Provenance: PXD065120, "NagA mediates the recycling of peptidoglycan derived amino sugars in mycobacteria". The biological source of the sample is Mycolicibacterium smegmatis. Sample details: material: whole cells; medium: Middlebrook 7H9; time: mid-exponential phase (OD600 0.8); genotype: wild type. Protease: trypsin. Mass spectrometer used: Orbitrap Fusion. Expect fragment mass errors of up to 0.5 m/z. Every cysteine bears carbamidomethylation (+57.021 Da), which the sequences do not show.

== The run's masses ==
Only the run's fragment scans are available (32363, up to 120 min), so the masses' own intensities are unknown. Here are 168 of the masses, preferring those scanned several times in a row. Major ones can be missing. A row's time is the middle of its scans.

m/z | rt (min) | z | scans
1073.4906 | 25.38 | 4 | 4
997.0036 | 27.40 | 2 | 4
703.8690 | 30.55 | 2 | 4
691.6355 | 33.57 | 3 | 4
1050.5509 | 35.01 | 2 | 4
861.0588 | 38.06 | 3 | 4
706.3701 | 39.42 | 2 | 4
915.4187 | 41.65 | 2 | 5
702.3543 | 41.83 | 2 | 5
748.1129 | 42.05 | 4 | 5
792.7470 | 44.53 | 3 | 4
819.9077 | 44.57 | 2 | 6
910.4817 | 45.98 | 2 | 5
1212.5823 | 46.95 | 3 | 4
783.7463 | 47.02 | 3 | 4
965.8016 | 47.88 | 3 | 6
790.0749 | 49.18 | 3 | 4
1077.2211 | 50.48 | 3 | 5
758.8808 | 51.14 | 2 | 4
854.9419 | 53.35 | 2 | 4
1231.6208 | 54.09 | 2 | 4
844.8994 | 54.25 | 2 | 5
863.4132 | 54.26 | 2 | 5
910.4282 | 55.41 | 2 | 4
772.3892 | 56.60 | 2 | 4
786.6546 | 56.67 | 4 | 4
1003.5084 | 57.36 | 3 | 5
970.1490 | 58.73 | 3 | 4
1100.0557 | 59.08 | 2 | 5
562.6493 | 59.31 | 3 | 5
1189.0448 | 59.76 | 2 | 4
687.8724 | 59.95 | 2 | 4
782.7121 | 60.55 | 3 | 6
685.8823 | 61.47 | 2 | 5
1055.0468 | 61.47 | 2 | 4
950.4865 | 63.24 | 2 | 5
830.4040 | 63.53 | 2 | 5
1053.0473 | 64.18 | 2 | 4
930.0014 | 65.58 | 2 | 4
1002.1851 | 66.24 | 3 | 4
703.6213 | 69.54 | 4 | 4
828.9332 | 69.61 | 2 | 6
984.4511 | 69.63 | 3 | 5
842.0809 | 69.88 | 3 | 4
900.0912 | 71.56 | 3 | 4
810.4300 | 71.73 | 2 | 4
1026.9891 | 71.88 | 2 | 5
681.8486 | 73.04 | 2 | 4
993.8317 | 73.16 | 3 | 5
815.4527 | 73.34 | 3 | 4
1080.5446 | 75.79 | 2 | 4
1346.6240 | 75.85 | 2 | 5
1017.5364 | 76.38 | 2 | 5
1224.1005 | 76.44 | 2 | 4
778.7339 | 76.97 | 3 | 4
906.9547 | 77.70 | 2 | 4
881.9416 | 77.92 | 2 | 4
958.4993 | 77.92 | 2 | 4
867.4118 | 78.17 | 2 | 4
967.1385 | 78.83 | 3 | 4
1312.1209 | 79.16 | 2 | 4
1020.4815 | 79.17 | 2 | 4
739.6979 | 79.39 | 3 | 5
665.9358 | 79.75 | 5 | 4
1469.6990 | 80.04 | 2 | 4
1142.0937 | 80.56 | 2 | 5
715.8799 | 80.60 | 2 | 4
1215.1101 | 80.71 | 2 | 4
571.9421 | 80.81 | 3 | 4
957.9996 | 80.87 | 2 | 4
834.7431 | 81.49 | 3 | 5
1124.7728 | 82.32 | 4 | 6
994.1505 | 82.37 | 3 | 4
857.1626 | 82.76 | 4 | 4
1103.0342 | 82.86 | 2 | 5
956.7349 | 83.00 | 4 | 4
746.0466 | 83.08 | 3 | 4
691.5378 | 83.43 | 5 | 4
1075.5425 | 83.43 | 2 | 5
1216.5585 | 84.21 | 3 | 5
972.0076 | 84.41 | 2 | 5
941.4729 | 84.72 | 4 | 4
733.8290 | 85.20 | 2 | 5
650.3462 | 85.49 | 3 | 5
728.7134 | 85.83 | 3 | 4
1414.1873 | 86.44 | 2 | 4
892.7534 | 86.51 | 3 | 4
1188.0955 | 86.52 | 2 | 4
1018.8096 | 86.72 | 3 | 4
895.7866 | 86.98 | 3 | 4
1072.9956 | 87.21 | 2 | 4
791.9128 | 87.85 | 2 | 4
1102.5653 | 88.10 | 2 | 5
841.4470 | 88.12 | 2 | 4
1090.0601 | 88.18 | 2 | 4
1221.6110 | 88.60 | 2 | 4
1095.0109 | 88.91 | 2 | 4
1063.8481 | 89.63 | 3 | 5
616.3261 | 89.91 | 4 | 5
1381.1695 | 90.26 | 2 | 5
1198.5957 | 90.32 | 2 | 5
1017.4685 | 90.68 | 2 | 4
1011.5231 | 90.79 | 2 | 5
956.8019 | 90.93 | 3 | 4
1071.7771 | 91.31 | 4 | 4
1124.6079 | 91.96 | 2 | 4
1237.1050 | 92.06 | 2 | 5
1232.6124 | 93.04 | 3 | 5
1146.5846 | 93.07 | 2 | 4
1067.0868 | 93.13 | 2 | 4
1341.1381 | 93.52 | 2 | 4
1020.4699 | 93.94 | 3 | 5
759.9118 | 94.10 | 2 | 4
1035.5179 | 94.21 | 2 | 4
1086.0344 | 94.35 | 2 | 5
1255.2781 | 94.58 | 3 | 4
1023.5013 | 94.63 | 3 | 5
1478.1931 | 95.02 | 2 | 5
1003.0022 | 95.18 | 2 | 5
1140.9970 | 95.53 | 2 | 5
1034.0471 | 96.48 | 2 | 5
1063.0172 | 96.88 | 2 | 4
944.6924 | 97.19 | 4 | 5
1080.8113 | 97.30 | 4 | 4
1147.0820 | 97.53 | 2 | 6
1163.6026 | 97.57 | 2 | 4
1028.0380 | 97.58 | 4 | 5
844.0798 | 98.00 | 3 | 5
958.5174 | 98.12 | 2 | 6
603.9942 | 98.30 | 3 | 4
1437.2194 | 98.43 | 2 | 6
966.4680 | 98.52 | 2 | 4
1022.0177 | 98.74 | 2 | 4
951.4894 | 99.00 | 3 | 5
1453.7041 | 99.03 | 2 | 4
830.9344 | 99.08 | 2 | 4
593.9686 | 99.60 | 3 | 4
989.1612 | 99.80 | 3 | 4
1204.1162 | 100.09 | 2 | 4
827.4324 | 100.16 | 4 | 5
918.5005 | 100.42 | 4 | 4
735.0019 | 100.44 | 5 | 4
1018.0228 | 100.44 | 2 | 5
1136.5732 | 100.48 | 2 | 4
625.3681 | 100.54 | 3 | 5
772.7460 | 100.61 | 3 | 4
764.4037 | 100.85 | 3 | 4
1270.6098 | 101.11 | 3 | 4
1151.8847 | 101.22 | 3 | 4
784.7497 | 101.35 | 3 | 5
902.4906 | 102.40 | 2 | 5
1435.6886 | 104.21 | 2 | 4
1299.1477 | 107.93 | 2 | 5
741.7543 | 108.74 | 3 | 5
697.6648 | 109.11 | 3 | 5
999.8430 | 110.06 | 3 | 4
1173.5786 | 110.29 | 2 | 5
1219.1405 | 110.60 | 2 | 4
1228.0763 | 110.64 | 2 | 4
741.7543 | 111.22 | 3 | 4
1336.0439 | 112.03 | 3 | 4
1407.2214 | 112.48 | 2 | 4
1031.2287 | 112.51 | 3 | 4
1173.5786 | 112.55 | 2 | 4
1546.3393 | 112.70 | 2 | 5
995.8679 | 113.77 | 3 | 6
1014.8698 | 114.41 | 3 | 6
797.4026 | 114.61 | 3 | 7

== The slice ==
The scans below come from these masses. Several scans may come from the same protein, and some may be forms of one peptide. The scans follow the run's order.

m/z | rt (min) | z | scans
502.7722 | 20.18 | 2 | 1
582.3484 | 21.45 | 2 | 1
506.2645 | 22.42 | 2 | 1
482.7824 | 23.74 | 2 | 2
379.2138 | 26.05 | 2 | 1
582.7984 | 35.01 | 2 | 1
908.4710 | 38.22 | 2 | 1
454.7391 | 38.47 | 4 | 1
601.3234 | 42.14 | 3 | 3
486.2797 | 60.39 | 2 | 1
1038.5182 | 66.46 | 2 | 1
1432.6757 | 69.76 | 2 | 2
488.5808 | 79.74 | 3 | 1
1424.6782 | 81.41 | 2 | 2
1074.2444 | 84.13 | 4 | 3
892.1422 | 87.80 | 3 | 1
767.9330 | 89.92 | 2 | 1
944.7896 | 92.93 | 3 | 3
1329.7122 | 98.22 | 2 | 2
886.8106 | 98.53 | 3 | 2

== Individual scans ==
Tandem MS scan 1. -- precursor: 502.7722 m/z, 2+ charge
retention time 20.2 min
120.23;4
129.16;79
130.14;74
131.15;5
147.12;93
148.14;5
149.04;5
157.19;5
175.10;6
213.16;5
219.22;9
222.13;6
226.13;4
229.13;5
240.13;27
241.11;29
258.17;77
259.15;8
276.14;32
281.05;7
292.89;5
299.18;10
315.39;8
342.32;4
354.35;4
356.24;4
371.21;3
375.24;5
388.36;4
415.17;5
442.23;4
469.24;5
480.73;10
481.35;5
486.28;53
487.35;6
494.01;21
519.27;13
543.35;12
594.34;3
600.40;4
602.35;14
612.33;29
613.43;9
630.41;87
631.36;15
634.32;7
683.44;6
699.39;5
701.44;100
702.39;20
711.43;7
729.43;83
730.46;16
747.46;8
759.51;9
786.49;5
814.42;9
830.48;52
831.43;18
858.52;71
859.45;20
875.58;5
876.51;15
Proposed sequence: TRLDGSVEK, high, 99%
Fragment matches: 147.12 -> y1; 630.41 -> b6; 729.43 -> b7; 129.16 -> y1-H2O; 258.17 -> b2; 858.52 -> b8; 486.28 -> b4; 276.14 -> y2; 241.11 -> b2-NH3; 612.33 -> b6-H2O; 240.13 -> b2-H2O; 494.01 -> precursor-H2O 2+; 859.45 -> b8 iso1; 730.46 -> b7 iso1; 631.36 -> b6 iso1; 602.35 -> a6; 519.27 -> y5; 543.35 -> b5; 613.43 -> b6-H2O iso1; 747.46 -> y7; 711.43 -> b7-H2O; 634.32 -> y6; 487.35 -> b4 iso1; 469.24 -> b4-NH3; 375.24 -> y3; 354.35 -> b3-NH3; 371.21 -> b3

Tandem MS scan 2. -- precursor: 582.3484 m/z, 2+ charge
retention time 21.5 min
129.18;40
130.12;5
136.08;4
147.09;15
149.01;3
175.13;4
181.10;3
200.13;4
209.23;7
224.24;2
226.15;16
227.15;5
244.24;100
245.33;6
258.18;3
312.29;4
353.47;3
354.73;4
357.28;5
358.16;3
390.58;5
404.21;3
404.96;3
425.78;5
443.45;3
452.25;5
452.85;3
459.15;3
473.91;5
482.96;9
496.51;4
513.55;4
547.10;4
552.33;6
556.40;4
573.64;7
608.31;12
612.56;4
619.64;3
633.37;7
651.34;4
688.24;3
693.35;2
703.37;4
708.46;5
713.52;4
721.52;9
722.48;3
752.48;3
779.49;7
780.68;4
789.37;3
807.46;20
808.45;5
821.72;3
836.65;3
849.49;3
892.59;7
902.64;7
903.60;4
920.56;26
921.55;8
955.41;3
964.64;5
Proposed sequence: AKGGHTVGVIPK, high, 99%
Fragment matches: 244.24 -> y2; 129.18 -> y1-H2O; 920.56 -> b10; 807.46 -> b9; 226.15 -> y2-H2O; 147.09 -> y1; 482.96 -> y10 2+; 921.55 -> b10 iso1; 892.59 -> a10; 779.49 -> a9; 902.64 -> b10-H2O; 633.37 -> b7-H2O; 552.33 -> b6; 964.64 -> y10; 808.45 -> b9 iso1; 357.28 -> y3; 708.46 -> b8; 651.34 -> b7; 200.13 -> b2; 713.52 -> y7

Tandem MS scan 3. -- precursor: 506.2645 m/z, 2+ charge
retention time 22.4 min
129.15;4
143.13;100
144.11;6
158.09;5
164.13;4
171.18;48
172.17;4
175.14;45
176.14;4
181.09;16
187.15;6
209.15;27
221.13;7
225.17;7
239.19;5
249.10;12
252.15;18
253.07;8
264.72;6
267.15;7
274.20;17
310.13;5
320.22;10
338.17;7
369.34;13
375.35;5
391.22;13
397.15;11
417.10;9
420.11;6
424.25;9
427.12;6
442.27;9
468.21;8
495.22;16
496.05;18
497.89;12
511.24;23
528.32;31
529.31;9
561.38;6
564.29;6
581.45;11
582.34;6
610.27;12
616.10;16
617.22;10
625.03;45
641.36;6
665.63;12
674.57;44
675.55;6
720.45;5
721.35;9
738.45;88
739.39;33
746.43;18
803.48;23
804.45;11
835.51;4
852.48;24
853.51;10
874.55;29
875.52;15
Proposed sequence: HAEISAEVR, high, 99%
Fragment matches: 738.45 -> b7; 175.14 -> y1; 674.57 -> y6; 739.39 -> b7 iso1; 874.55 -> y8; 209.15 -> b2; 803.48 -> y7; 274.20 -> y2; 181.09 -> a2; 875.52 -> y8 iso1; 804.45 -> y7 iso1; 320.22 -> b3-H2O; 338.17 -> b3; 561.38 -> y5; 675.55 -> y6 iso1; 310.13 -> a3; 158.09 -> y1-NH3; 720.45 -> b7-H2O

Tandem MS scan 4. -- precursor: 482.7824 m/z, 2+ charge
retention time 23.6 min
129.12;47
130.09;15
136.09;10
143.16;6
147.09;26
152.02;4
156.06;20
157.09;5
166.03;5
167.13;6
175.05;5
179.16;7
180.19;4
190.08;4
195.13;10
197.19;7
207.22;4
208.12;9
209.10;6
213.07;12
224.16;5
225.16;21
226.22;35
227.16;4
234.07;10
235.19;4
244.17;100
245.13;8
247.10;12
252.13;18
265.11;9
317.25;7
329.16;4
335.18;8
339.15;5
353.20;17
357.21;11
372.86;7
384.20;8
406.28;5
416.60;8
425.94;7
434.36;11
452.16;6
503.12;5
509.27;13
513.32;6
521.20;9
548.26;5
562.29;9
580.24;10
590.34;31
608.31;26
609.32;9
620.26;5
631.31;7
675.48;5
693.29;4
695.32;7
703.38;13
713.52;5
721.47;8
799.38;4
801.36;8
Against scan 2, the neutral mass is about 199.13 Da lighter. The peaks in common include scan 2's y1, y2, y3 and y7. Shifted by that mass: that scan's b6 to 353.20 (b4 here), b7 to 452.16 (b5 here), b8 to 509.27 (b6 here), b9 to 608.31 (b7 here), b10 to 721.47 (b8 here).
Proposed sequence: GGHTVGVIPK, high, 99%
Fragment matches: 244.17 -> y2; 129.12 -> y1-H2O; 226.22 -> y2-H2O; 590.34 -> b7-H2O; 608.31 -> b7; 147.09 -> y1; 252.13 -> b3; 353.20 -> b4; 509.27 -> b6; 703.38 -> b8-H2O; 357.21 -> y3; 234.07 -> b3-H2O; 609.32 -> b7 iso1; 721.47 -> b8; 335.18 -> b4-H2O; 452.16 -> b5; 513.32 -> y5; 339.15 -> y3-H2O; 713.52 -> y7; 224.16 -> a3

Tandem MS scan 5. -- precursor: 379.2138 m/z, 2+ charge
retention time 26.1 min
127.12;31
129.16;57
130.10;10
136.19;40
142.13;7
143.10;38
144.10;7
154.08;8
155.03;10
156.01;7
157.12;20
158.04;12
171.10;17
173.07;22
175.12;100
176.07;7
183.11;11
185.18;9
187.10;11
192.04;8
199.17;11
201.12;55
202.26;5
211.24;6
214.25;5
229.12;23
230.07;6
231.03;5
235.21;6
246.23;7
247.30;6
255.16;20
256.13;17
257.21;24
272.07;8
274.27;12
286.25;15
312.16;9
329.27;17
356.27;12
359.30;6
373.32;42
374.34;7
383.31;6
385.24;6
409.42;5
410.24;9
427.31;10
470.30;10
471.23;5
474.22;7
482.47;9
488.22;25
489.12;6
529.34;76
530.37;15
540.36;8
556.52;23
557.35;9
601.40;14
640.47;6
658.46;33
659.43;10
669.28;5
Proposed sequence: GVIDTPR, medium, 80%; or IDGSPLR, very low, 15%
Fragment matches, taking the likeliest candidate: 175.12 -> y1; 129.16 -> a2; 373.32 -> y3; 488.22 -> y4; 255.16 -> y2-NH3; 157.12 -> b2; 601.40 -> y5; 470.30 -> y4-H2O; 272.07 -> y2; 374.34 -> y3 iso1; 489.12 -> y4 iso1; 385.24 -> b4

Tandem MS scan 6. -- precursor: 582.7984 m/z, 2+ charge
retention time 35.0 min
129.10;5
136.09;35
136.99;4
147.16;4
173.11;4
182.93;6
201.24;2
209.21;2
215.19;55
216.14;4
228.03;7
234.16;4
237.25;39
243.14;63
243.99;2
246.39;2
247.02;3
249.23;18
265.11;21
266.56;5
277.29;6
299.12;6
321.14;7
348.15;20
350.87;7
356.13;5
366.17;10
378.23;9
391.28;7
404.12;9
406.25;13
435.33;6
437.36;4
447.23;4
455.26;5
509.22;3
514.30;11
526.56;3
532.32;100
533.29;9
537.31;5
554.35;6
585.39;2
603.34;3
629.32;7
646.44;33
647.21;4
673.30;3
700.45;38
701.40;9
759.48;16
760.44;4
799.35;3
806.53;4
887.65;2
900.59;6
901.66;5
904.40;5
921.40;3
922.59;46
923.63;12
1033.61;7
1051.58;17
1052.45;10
Proposed sequence: IEYLNPGGSSK, high, 99%
Fragment matches: 532.32 -> y6; 243.14 -> b2; 215.19 -> a2; 922.59 -> y9; 136.09 -> immonium Y; 646.44 -> y7; 1051.58 -> y10; 759.48 -> y8; 406.25 -> b3; 923.63 -> y9 iso1; 514.30 -> y6-H2O; 1052.45 -> y10 iso1; 533.29 -> y6 iso1; 378.23 -> y4 or a3; 1033.61 -> y10-H2O; 321.14 -> y3; 629.32 -> y7-NH3; 435.33 -> y5; 129.10 -> y1-H2O; 147.16 -> y1; 760.44 -> y8 iso1; 234.16 -> y2

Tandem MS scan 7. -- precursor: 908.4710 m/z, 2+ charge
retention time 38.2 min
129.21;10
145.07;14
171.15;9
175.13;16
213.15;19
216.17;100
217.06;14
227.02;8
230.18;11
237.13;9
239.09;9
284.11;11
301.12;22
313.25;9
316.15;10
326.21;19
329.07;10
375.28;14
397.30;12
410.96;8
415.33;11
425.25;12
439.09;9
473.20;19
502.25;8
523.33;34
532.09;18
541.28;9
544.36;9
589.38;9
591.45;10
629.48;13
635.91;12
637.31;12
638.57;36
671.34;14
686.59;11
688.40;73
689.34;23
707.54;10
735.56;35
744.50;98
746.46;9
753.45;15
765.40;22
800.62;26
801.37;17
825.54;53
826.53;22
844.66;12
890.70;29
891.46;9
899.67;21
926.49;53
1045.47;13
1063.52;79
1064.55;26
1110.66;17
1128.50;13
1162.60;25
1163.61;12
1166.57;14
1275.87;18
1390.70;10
Proposed sequence: SGALPDLVHTHPSETVR, high, 99%
Fragment matches: 216.17 -> b3; 744.50 -> y13 2+; 1063.52 -> y9; 688.40 -> y6; 926.49 -> y8; 825.54 -> y7; 638.57 -> y11 2+; 735.56 -> b8-H2O or y13-H2O 2+; 523.33 -> b6-H2O; 890.70 -> b9; 1064.55 -> y9 iso1; 1162.60 -> y10; 689.34 -> y6 iso1; 301.12 -> a4; 826.53 -> y7 iso1; 899.67 -> precursor-H2O 2+; 1275.87 -> y11; 1110.66 -> b11-H2O; 175.13 -> y1; 753.45 -> b8; 375.28 -> y3; 671.34 -> y6-NH3; 145.07 -> b2; 1045.47 -> y9-H2O; 1128.50 -> b11; 1163.61 -> y10 iso1; 1390.70 -> y12; 591.45 -> y5; 329.07 -> b4; 541.28 -> b6

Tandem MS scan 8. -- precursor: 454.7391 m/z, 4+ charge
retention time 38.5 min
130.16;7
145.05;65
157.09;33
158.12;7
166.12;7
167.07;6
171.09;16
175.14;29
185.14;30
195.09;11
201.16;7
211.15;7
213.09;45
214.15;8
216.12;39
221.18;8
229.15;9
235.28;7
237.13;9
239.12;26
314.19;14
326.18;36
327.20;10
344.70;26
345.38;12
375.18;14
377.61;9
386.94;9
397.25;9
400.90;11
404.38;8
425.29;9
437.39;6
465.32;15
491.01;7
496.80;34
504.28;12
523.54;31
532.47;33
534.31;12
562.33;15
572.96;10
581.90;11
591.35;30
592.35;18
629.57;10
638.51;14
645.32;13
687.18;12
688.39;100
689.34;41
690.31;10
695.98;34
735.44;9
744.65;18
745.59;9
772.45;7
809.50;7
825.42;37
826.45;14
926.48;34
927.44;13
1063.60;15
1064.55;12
Same neutral mass as scan 7, in a different charge state and at about the same time. The peaks in common include that scan's y3, y5, y6, y7, y8, y9, y11 2+ and y13 2+.
Proposed sequence: SGALPDLVHTHPSETVR, high, 99%
Fragment matches: 688.39 -> y6; 145.05 -> b2; 689.34 -> y6 iso1; 216.12 -> b3; 825.42 -> y7; 695.98 -> y12 2+; 926.48 -> y8; 157.09 -> y1-H2O; 532.47 -> y9 2+; 591.35 -> y5; 175.14 -> y1; 344.70 -> y6 2+; 744.65 -> y13 2+; 1063.60 -> y9; 638.51 -> y11 2+; 826.45 -> y7 iso1; 375.18 -> y3; 927.44 -> y8 iso1; 504.28 -> y4; 1064.55 -> y9 iso1; 534.31 -> y14 3+; 581.90 -> y10 2+; 572.96 -> y10-H2O 2+; 735.44 -> b8-H2O or y13-H2O 2+

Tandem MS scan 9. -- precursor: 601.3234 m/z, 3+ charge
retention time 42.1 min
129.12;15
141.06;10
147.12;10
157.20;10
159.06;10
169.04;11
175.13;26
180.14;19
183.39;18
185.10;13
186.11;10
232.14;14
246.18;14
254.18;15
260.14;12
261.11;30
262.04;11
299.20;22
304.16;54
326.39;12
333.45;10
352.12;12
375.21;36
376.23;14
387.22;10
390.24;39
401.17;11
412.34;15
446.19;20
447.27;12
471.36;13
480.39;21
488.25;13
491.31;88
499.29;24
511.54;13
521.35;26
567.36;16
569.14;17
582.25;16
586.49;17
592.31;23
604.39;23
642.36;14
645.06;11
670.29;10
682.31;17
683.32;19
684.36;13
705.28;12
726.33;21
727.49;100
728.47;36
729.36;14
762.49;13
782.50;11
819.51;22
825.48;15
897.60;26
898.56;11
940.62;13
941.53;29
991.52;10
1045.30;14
Proposed sequence: ITHFVAGVGTGGTITGTGR, high, 99%
Fragment matches: 491.31 -> y5; 390.24 -> y4; 175.13 -> y1; 499.29 -> b4; 604.39 -> y6; 819.51 -> y9; 567.36 -> y13 2+; 825.48 -> b8; 232.14 -> y2; 246.18 -> y5 2+; 762.49 -> y8; 705.28 -> y7; 352.12 -> b3

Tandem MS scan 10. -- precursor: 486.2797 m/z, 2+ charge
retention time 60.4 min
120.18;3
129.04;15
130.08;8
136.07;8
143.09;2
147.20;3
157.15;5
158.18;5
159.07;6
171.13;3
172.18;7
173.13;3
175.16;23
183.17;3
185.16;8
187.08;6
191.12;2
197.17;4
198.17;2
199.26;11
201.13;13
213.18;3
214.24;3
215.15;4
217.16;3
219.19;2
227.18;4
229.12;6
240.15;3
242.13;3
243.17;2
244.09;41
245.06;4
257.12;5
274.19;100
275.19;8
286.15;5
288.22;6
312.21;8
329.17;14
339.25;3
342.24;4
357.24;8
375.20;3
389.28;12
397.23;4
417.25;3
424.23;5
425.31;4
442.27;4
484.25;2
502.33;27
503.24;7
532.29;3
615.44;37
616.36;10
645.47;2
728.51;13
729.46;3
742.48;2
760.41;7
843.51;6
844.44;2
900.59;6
Proposed sequence: AGDLLLDVR, high, 99%
Fragment matches: 274.19 -> y2; 244.09 -> b3; 615.44 -> y5; 502.33 -> y4; 175.16 -> y1; 129.04 -> b2; 329.17 -> a4; 728.51 -> y6; 389.28 -> y3; 616.36 -> y5 iso1; 357.24 -> b4; 503.24 -> y4 iso1; 900.59 -> y8; 843.51 -> y7; 158.18 -> y1-NH3; 157.15 -> y1-H2O; 729.46 -> y6 iso1; 339.25 -> b4-H2O; 484.25 -> y4-H2O; 844.44 -> y7 iso1

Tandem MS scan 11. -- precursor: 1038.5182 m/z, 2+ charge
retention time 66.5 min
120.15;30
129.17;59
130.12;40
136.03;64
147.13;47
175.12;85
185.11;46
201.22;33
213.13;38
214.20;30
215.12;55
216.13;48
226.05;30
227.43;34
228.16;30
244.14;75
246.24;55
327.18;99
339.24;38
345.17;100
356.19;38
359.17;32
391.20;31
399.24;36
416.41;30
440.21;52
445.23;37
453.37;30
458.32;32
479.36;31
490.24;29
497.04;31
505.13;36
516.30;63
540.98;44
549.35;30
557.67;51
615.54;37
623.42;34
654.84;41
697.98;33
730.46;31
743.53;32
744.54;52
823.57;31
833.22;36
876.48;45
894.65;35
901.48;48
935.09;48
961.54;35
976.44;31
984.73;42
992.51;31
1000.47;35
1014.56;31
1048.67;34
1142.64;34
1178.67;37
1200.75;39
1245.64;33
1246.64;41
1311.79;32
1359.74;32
Proposed sequence: GWTLVSGGGNVSAM(ox)GAVAQAAR, high, 99%
Fragment matches: 345.17 -> b3; 327.18 -> b3-H2O; 175.12 -> y1; 244.14 -> b2; 516.30 -> y5; 246.24 -> y2; 440.21 -> b4-H2O; 445.23 -> y4; 961.54 -> y10; 1048.67 -> y11; 458.32 -> b4; 743.53 -> y8; 228.16 -> y2-H2O

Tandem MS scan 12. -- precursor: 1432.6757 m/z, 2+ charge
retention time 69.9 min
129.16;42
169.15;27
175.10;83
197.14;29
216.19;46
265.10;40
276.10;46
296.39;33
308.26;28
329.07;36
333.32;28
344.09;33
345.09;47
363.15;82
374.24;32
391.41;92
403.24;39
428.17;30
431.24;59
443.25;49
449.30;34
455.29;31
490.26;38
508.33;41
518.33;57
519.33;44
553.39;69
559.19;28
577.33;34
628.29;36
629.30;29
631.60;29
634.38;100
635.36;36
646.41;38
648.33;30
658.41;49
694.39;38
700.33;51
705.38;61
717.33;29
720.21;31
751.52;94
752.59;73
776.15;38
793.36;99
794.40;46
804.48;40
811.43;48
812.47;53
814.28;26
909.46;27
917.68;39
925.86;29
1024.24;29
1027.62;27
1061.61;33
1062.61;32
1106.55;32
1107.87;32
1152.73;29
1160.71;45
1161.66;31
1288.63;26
Proposed sequence: EYGVSQM(ox)PVVGAEPPVM(ox)AGEVAGSVSER, fairly high, 90%
Fragment matches: 634.38 -> y6; 793.36 -> b7-H2O; 751.52 -> y15 2+; 175.10 -> y1; 705.38 -> y7; 431.24 -> b4-H2O; 811.43 -> b7; 794.40 -> b7-H2O iso1; 508.33 -> a5; 265.10 -> a2; 804.48 -> y8; 490.26 -> y4; 635.36 -> y6 iso1; 577.33 -> y5; 449.30 -> b4; 1061.61 -> y11; 1106.55 -> b10; 1027.62 -> y21 2+

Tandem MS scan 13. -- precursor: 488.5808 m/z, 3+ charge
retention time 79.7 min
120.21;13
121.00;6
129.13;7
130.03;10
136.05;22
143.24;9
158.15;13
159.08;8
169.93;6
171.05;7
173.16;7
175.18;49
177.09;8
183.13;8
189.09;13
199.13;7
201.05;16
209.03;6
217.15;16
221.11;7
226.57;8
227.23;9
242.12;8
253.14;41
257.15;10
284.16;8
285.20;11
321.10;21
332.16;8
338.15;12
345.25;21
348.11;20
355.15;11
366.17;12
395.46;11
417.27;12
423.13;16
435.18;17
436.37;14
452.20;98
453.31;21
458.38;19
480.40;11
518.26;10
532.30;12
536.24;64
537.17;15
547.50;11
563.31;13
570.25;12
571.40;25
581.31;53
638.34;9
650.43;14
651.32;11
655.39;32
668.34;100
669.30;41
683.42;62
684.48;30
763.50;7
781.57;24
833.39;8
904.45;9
Proposed sequence: HDLLGFLSEGGYR, high, 99%
Fragment matches: 668.34 -> y6; 452.20 -> y4; 536.24 -> b5; 683.42 -> b6; 581.31 -> y5; 175.18 -> y1; 253.14 -> b2; 669.30 -> y6 iso1; 684.48 -> b6 iso1; 781.57 -> y7; 136.05 -> immonium Y; 453.31 -> y4 iso1; 537.17 -> b5 iso1; 563.31 -> y5-H2O; 120.21 -> immonium F; 158.15 -> y1-NH3; 366.17 -> b3; 338.15 -> y2 or a3; 518.26 -> b5-H2O; 763.50 -> y7-H2O; 169.93 -> y2 2+

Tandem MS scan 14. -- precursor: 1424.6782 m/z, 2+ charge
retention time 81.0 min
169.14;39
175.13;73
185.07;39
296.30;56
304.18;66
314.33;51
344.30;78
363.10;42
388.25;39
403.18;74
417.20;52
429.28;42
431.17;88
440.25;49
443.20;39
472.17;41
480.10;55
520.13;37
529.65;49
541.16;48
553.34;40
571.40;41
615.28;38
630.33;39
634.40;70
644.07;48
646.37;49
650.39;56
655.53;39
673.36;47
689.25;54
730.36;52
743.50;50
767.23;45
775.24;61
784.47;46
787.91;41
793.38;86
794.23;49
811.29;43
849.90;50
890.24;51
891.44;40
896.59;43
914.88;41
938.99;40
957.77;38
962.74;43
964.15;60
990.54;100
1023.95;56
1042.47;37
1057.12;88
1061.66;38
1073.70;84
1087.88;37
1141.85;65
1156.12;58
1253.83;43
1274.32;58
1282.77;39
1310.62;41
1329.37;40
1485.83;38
Compared with scan 12, the neutral mass is about 15.99 Da lighter. Shared peaks include that scan's b7, y1, y6 and y11. Moved by the same mass, divided by the ion's charge: scan 12's y15 2+ to 743.50.
Proposed sequence: EYGVSQM(ox)PVVGAEPPVMAGEVAGSVSER, fairly high, 90%
Fragment matches: 990.54 -> y10; 431.17 -> b4-H2O; 793.38 -> b7-H2O; 175.13 -> y1; 634.40 -> y6; 304.18 -> y2; 743.50 -> y15 2+; 646.37 -> b6-H2O; 794.23 -> b7-H2O iso1; 811.29 -> b7; 1485.83 -> y15; 1061.66 -> y11

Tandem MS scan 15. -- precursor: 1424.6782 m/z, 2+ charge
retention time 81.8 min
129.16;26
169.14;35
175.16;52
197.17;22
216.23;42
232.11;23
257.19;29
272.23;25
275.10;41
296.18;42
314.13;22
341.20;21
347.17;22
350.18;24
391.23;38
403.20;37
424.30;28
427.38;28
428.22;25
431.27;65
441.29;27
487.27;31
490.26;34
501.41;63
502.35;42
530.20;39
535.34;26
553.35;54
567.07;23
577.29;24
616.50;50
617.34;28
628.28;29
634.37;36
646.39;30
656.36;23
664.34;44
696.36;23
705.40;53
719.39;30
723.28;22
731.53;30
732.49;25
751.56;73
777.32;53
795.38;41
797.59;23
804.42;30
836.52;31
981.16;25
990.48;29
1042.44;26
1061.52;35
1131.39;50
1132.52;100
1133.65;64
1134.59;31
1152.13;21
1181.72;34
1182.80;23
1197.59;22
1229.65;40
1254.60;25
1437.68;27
The same precursor as scan 14. A modification may sit on another residue here, which would move the fragments between the two sites. Shared peaks include scan 14's y1, y6, y10 and y11.
Proposed sequence: EYGVSQMPVVGAEPPVM(ox)AGEVAGSVSER, fairly high, 90%
Fragment matches: 751.56 -> y15 2+; 431.27 -> b4-H2O; 705.40 -> y7; 777.32 -> b7-H2O; 175.16 -> y1; 664.34 -> b6; 795.38 -> b7; 275.10 -> b2-H2O; 391.23 -> y3; 634.37 -> y6; 1061.52 -> y11; 490.26 -> y4; 646.39 -> b6-H2O; 804.42 -> y8; 990.48 -> y10; 350.18 -> b3; 577.29 -> y5

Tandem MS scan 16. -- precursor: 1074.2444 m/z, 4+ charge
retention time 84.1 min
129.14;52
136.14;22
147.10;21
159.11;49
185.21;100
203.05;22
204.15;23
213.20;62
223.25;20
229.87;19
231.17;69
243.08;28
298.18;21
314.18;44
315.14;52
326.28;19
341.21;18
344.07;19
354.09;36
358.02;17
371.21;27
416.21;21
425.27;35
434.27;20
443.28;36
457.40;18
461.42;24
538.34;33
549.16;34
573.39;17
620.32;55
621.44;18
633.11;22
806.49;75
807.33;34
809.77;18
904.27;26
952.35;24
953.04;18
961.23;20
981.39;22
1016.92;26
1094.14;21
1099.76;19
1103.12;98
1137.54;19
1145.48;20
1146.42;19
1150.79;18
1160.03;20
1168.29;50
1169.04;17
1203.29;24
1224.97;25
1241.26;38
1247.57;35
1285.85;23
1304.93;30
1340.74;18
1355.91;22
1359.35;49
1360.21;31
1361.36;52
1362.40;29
Proposed sequence: LVTEIEGAWKPDQYSNQMGPESHYETTGPEIWADTEGK, fairly high, 90%
Fragment matches: 185.21 -> a2; 806.49 -> y7; 213.20 -> b2; 620.32 -> y6; 129.14 -> y1-H2O; 1361.36 -> y36 3+; 315.14 -> y3-H2O; 1168.29 -> y21 2+; 159.11 -> immonium W; 314.18 -> b3; 443.28 -> b4; 425.27 -> b4-H2O; 549.16 -> y5; 807.33 -> y7 iso1; 538.34 -> b5-H2O; 204.15 -> y2; 136.14 -> immonium Y; 147.10 -> y1; 416.21 -> y4-H2O; 434.27 -> y4; 961.23 -> y17 2+; 1145.48 -> y10; 621.44 -> y6 iso1; 573.39 -> y10 2+

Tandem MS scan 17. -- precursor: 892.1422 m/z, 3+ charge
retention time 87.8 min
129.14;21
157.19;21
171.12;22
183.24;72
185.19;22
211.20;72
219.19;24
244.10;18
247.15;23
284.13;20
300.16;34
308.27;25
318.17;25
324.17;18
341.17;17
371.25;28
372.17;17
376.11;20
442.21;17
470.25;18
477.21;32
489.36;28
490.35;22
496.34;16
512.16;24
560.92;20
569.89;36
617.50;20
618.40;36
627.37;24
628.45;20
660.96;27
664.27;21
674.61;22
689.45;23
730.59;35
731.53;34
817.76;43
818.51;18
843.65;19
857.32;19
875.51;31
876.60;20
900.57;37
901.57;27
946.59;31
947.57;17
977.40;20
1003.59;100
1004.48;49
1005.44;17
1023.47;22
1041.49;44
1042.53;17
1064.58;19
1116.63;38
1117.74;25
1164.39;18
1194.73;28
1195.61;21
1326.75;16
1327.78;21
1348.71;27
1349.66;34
Proposed sequence: LADAVAEHM(ox)SPPLPLIGAGELVSTAAK, high, 99%
Fragment matches: 1003.59 -> y11; 1004.48 -> y11 iso1; 1041.49 -> b10; 817.76 -> y17 2+; 1116.63 -> y12; 900.57 -> b18 2+; 618.40 -> b12 2+; 569.89 -> b11 2+; 300.16 -> b3; 477.21 -> y5; 946.59 -> y10; 875.51 -> y9; 371.25 -> b4; 1348.71 -> b13; 1117.74 -> y12 iso1; 689.45 -> y7; 1023.47 -> b10-H2O; 185.19 -> b2; 664.27 -> y14 2+; 157.19 -> a2; 129.14 -> y1-H2O; 876.60 -> y9 iso1; 470.25 -> b5; 818.51 -> y8; 1042.53 -> b10 iso1; 947.57 -> y10 iso1; 1326.75 -> y14

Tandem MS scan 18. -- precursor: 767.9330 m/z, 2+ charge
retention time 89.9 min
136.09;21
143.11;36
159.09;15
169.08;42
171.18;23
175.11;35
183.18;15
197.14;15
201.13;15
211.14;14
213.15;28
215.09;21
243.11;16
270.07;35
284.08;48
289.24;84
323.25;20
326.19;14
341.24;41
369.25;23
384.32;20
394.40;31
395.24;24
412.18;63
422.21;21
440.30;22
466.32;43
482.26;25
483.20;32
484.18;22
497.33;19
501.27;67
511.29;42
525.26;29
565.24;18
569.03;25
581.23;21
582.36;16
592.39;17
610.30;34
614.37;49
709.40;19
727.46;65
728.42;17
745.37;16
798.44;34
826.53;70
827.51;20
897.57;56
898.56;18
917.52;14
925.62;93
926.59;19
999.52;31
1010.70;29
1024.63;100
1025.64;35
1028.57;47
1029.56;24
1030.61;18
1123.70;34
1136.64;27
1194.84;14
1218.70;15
Proposed sequence: AGPDAVVVVLLPDGGR, high, 99%
Fragment matches: 1024.63 -> y10; 925.62 -> y9; 289.24 -> y3; 826.53 -> y8; 501.27 -> y5; 727.46 -> y7; 412.18 -> b5; 614.37 -> y6; 511.29 -> b6; 341.24 -> b4; 1025.64 -> y10 iso1; 175.11 -> y1; 610.30 -> b7; 1123.70 -> y11; 215.09 -> y2-NH3; 384.32 -> a5; 827.51 -> y8 iso1; 323.25 -> b4-H2O; 926.59 -> y9 iso1; 709.40 -> b8; 592.39 -> b7-H2O; 728.42 -> y7 iso1; 1218.70 -> a13; 1194.84 -> y12

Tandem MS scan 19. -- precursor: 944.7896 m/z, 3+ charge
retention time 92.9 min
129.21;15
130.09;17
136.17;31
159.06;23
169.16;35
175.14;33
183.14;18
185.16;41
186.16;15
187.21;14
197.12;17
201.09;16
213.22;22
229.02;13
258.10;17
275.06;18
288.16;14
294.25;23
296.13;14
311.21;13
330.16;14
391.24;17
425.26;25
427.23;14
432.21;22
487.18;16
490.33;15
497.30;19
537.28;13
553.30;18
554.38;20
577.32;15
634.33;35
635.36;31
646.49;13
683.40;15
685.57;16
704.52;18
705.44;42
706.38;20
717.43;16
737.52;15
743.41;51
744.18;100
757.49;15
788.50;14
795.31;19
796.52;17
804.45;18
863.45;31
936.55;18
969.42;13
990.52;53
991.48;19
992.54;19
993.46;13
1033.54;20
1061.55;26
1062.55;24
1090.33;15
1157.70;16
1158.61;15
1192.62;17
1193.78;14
Against scan 14, the neutral mass is about 15.99 Da lighter. Recurring here: scan 14's y1, y6, y10, y11 and y15 2+. Moved by the same mass: that scan's b7 to 795.31.
Proposed sequence: EYGVSQMPVVGAEPPVMAGEVAGSVSER, high, 99%
Fragment matches: 990.52 -> y10; 743.41 -> y15 2+; 705.44 -> y7; 634.33 -> y6; 175.14 -> y1; 136.17 -> immonium Y; 1061.55 -> y11; 706.38 -> y7 iso1; 795.31 -> b7; 275.06 -> b2-H2O; 804.45 -> y8; 391.24 -> y3; 1192.62 -> y12; 577.32 -> y5; 490.33 -> y4; 1193.78 -> y12 iso1; 646.49 -> y13 2+

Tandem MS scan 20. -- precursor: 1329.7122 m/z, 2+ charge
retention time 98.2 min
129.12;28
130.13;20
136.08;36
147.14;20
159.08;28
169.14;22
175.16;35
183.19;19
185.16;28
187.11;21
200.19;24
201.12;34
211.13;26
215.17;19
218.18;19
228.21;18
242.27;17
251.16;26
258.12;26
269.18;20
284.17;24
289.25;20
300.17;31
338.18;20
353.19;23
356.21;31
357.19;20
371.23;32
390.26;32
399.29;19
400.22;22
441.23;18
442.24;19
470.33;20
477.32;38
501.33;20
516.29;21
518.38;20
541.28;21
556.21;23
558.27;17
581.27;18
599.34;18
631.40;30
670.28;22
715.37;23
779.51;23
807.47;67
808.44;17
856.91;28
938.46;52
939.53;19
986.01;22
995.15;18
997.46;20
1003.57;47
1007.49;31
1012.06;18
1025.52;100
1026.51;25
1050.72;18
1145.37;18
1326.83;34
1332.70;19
Relative to scan 17, the neutral mass is about 15.99 Da lighter. Shared peaks include that scan's b2, b3, b4, b5, y5, y11 and y14. Shifted by that mass: scan 17's b10 to 1025.52, b13 to 1332.70.
Proposed sequence: LADAVAEHMSPPLPLIGAGELVSTAAK, high, 99%
Fragment matches: 1025.52 -> b10; 807.47 -> b8; 938.46 -> b9; 1003.57 -> y11; 477.32 -> y5; 1326.83 -> y14; 201.12 -> y2-NH3; 371.23 -> b4; 390.26 -> y4; 300.17 -> b3; 1007.49 -> b10-H2O; 129.12 -> y1-H2O; 185.16 -> b2; 1026.51 -> b10 iso1; 200.19 -> y2-H2O; 353.19 -> b4-H2O; 779.51 -> a8; 715.37 -> b14 2+; 670.28 -> b7; 541.28 -> b6; 147.14 -> y1; 289.25 -> y3; 470.33 -> b5; 997.46 -> a10; 218.18 -> y2; 442.24 -> a5; 939.53 -> b9 iso1; 1332.70 -> b13; 995.15 -> y20 2+; 808.44 -> b8 iso1

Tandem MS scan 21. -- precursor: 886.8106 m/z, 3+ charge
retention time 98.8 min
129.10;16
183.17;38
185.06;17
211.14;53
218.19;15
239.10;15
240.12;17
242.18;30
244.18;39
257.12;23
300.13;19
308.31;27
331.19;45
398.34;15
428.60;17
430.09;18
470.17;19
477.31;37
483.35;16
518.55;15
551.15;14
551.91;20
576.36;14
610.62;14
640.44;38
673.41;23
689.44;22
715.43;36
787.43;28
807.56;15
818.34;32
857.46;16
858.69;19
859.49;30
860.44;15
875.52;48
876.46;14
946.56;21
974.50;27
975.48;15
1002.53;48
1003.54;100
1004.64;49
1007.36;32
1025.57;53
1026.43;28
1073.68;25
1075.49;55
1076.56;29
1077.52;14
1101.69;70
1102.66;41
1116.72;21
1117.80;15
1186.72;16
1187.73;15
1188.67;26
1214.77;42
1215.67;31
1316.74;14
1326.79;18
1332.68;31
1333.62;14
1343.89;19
Same neutral mass as scan 20, in a different charge state. Recurring here: that scan's b8, b10, b13, b14 2+, y2, y5, y11 and y14.
Proposed sequence: LADAVAEHMSPPLPLIGAGELVSTAAK, high, 99%
Fragment matches: 1003.54 -> y11; 1025.57 -> b10; 1004.64 -> y11 iso1; 875.52 -> y9; 477.31 -> y5; 715.43 -> b14 2+; 818.34 -> y8; 1332.68 -> b13; 1026.43 -> b10 iso1; 787.43 -> y24 3+; 689.44 -> y7; 946.56 -> y10; 1116.72 -> y12; 300.13 -> b3; 470.17 -> b5 or b9 2+; 1326.79 -> y14; 185.06 -> b2; 129.10 -> y1-H2O; 239.10 -> y5 2+; 1117.80 -> y12 iso1; 218.19 -> y2; 807.56 -> b8; 576.36 -> y6; 610.62 -> b12 2+; 876.46 -> y9 iso1; 1333.62 -> b13 iso1

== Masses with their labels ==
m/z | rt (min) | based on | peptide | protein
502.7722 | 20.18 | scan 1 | TRLDGSVEK | Cystathionine beta-synthase (A0R2X8)
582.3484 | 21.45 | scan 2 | AKGGHTVGVIPK | Cytokinin riboside 5'-monophosphate phosphoribohydrolase (A0R2E9)
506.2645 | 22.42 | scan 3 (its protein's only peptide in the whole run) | HAEISAEVR | Fatty acid desaturase (I7F9C2) (rests on one peptide)
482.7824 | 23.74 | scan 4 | GGHTVGVIPK | Cytokinin riboside 5'-monophosphate phosphoribohydrolase (A0R2E9)
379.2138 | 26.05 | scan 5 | GVIDTPR (uncertain) | -
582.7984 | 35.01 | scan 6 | IEYLNPGGSSK | Cystathionine beta-synthase (A0R2X8)
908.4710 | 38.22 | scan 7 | SGALPDLVHTHPSETVR | Cystathionine beta-synthase (A0R2X8)
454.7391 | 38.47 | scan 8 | SGALPDLVHTHPSETVR | Cystathionine beta-synthase (A0R2X8)
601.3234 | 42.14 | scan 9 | ITHFVAGVGTGGTITGTGR | Cystathionine beta-synthase (A0R2X8)
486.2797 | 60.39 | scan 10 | AGDLLLDVR | 3'(2'),5-bisphosphonucleoside 3'(2')-phosphohydrolase (A0R240)
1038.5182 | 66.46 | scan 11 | GWTLVSGGGNVSAM(ox)GAVAQAAR | Cytokinin riboside 5'-monophosphate phosphoribohydrolase (A0R2E9)
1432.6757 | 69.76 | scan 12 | EYGVSQM(ox)PVVGAEPPVM(ox)AGEVAGSVSER | Cystathionine beta-synthase (A0R2X8)
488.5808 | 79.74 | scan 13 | HDLLGFLSEGGYR | Cystathionine beta-synthase (A0R2X8)
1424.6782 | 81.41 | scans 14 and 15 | EYGVSQMPVVGAEPPVM(ox)AGEVAGSVSER | Cystathionine beta-synthase (A0R2X8)
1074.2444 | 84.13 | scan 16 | LVTEIEGAWKPDQYSNQMGPESHYETTGPEIWADTEGK | Cystathionine beta-synthase (A0R2X8)
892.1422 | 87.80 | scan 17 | LADAVAEHM(ox)SPPLPLIGAGELVSTAAK | Cystathionine beta-synthase (A0R2X8)
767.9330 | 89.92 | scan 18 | AGPDAVVVVLLPDGGR | Cystathionine beta-synthase (A0R2X8)
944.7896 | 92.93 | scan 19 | EYGVSQMPVVGAEPPVMAGEVAGSVSER | Cystathionine beta-synthase (A0R2X8)
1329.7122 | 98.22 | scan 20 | LADAVAEHMSPPLPLIGAGELVSTAAK | Cystathionine beta-synthase (A0R2X8)
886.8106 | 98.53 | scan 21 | LADAVAEHMSPPLPLIGAGELVSTAAK | Cystathionine beta-synthase (A0R2X8)

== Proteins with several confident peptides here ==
- Scans 1, 6, 7, 8, 9, 12, 13, 14, 15, 16, 17, 18, 19, 20 and 21: 9 peptides of Cystathionine beta-synthase (MSMEG_5270, A0R2X8). These scans cover residues 34-44, 135-191, 284-299, 319-327, 337-353, 361-388, 401-427 and 450-462 of its 463 residues.
- Scans 2, 4 and 11: 3 peptides of Cytokinin riboside 5'-monophosphate phosphoribohydrolase (MSMEG_5087, A0R2E9). These scans cover residues 48-81 of its 194 residues.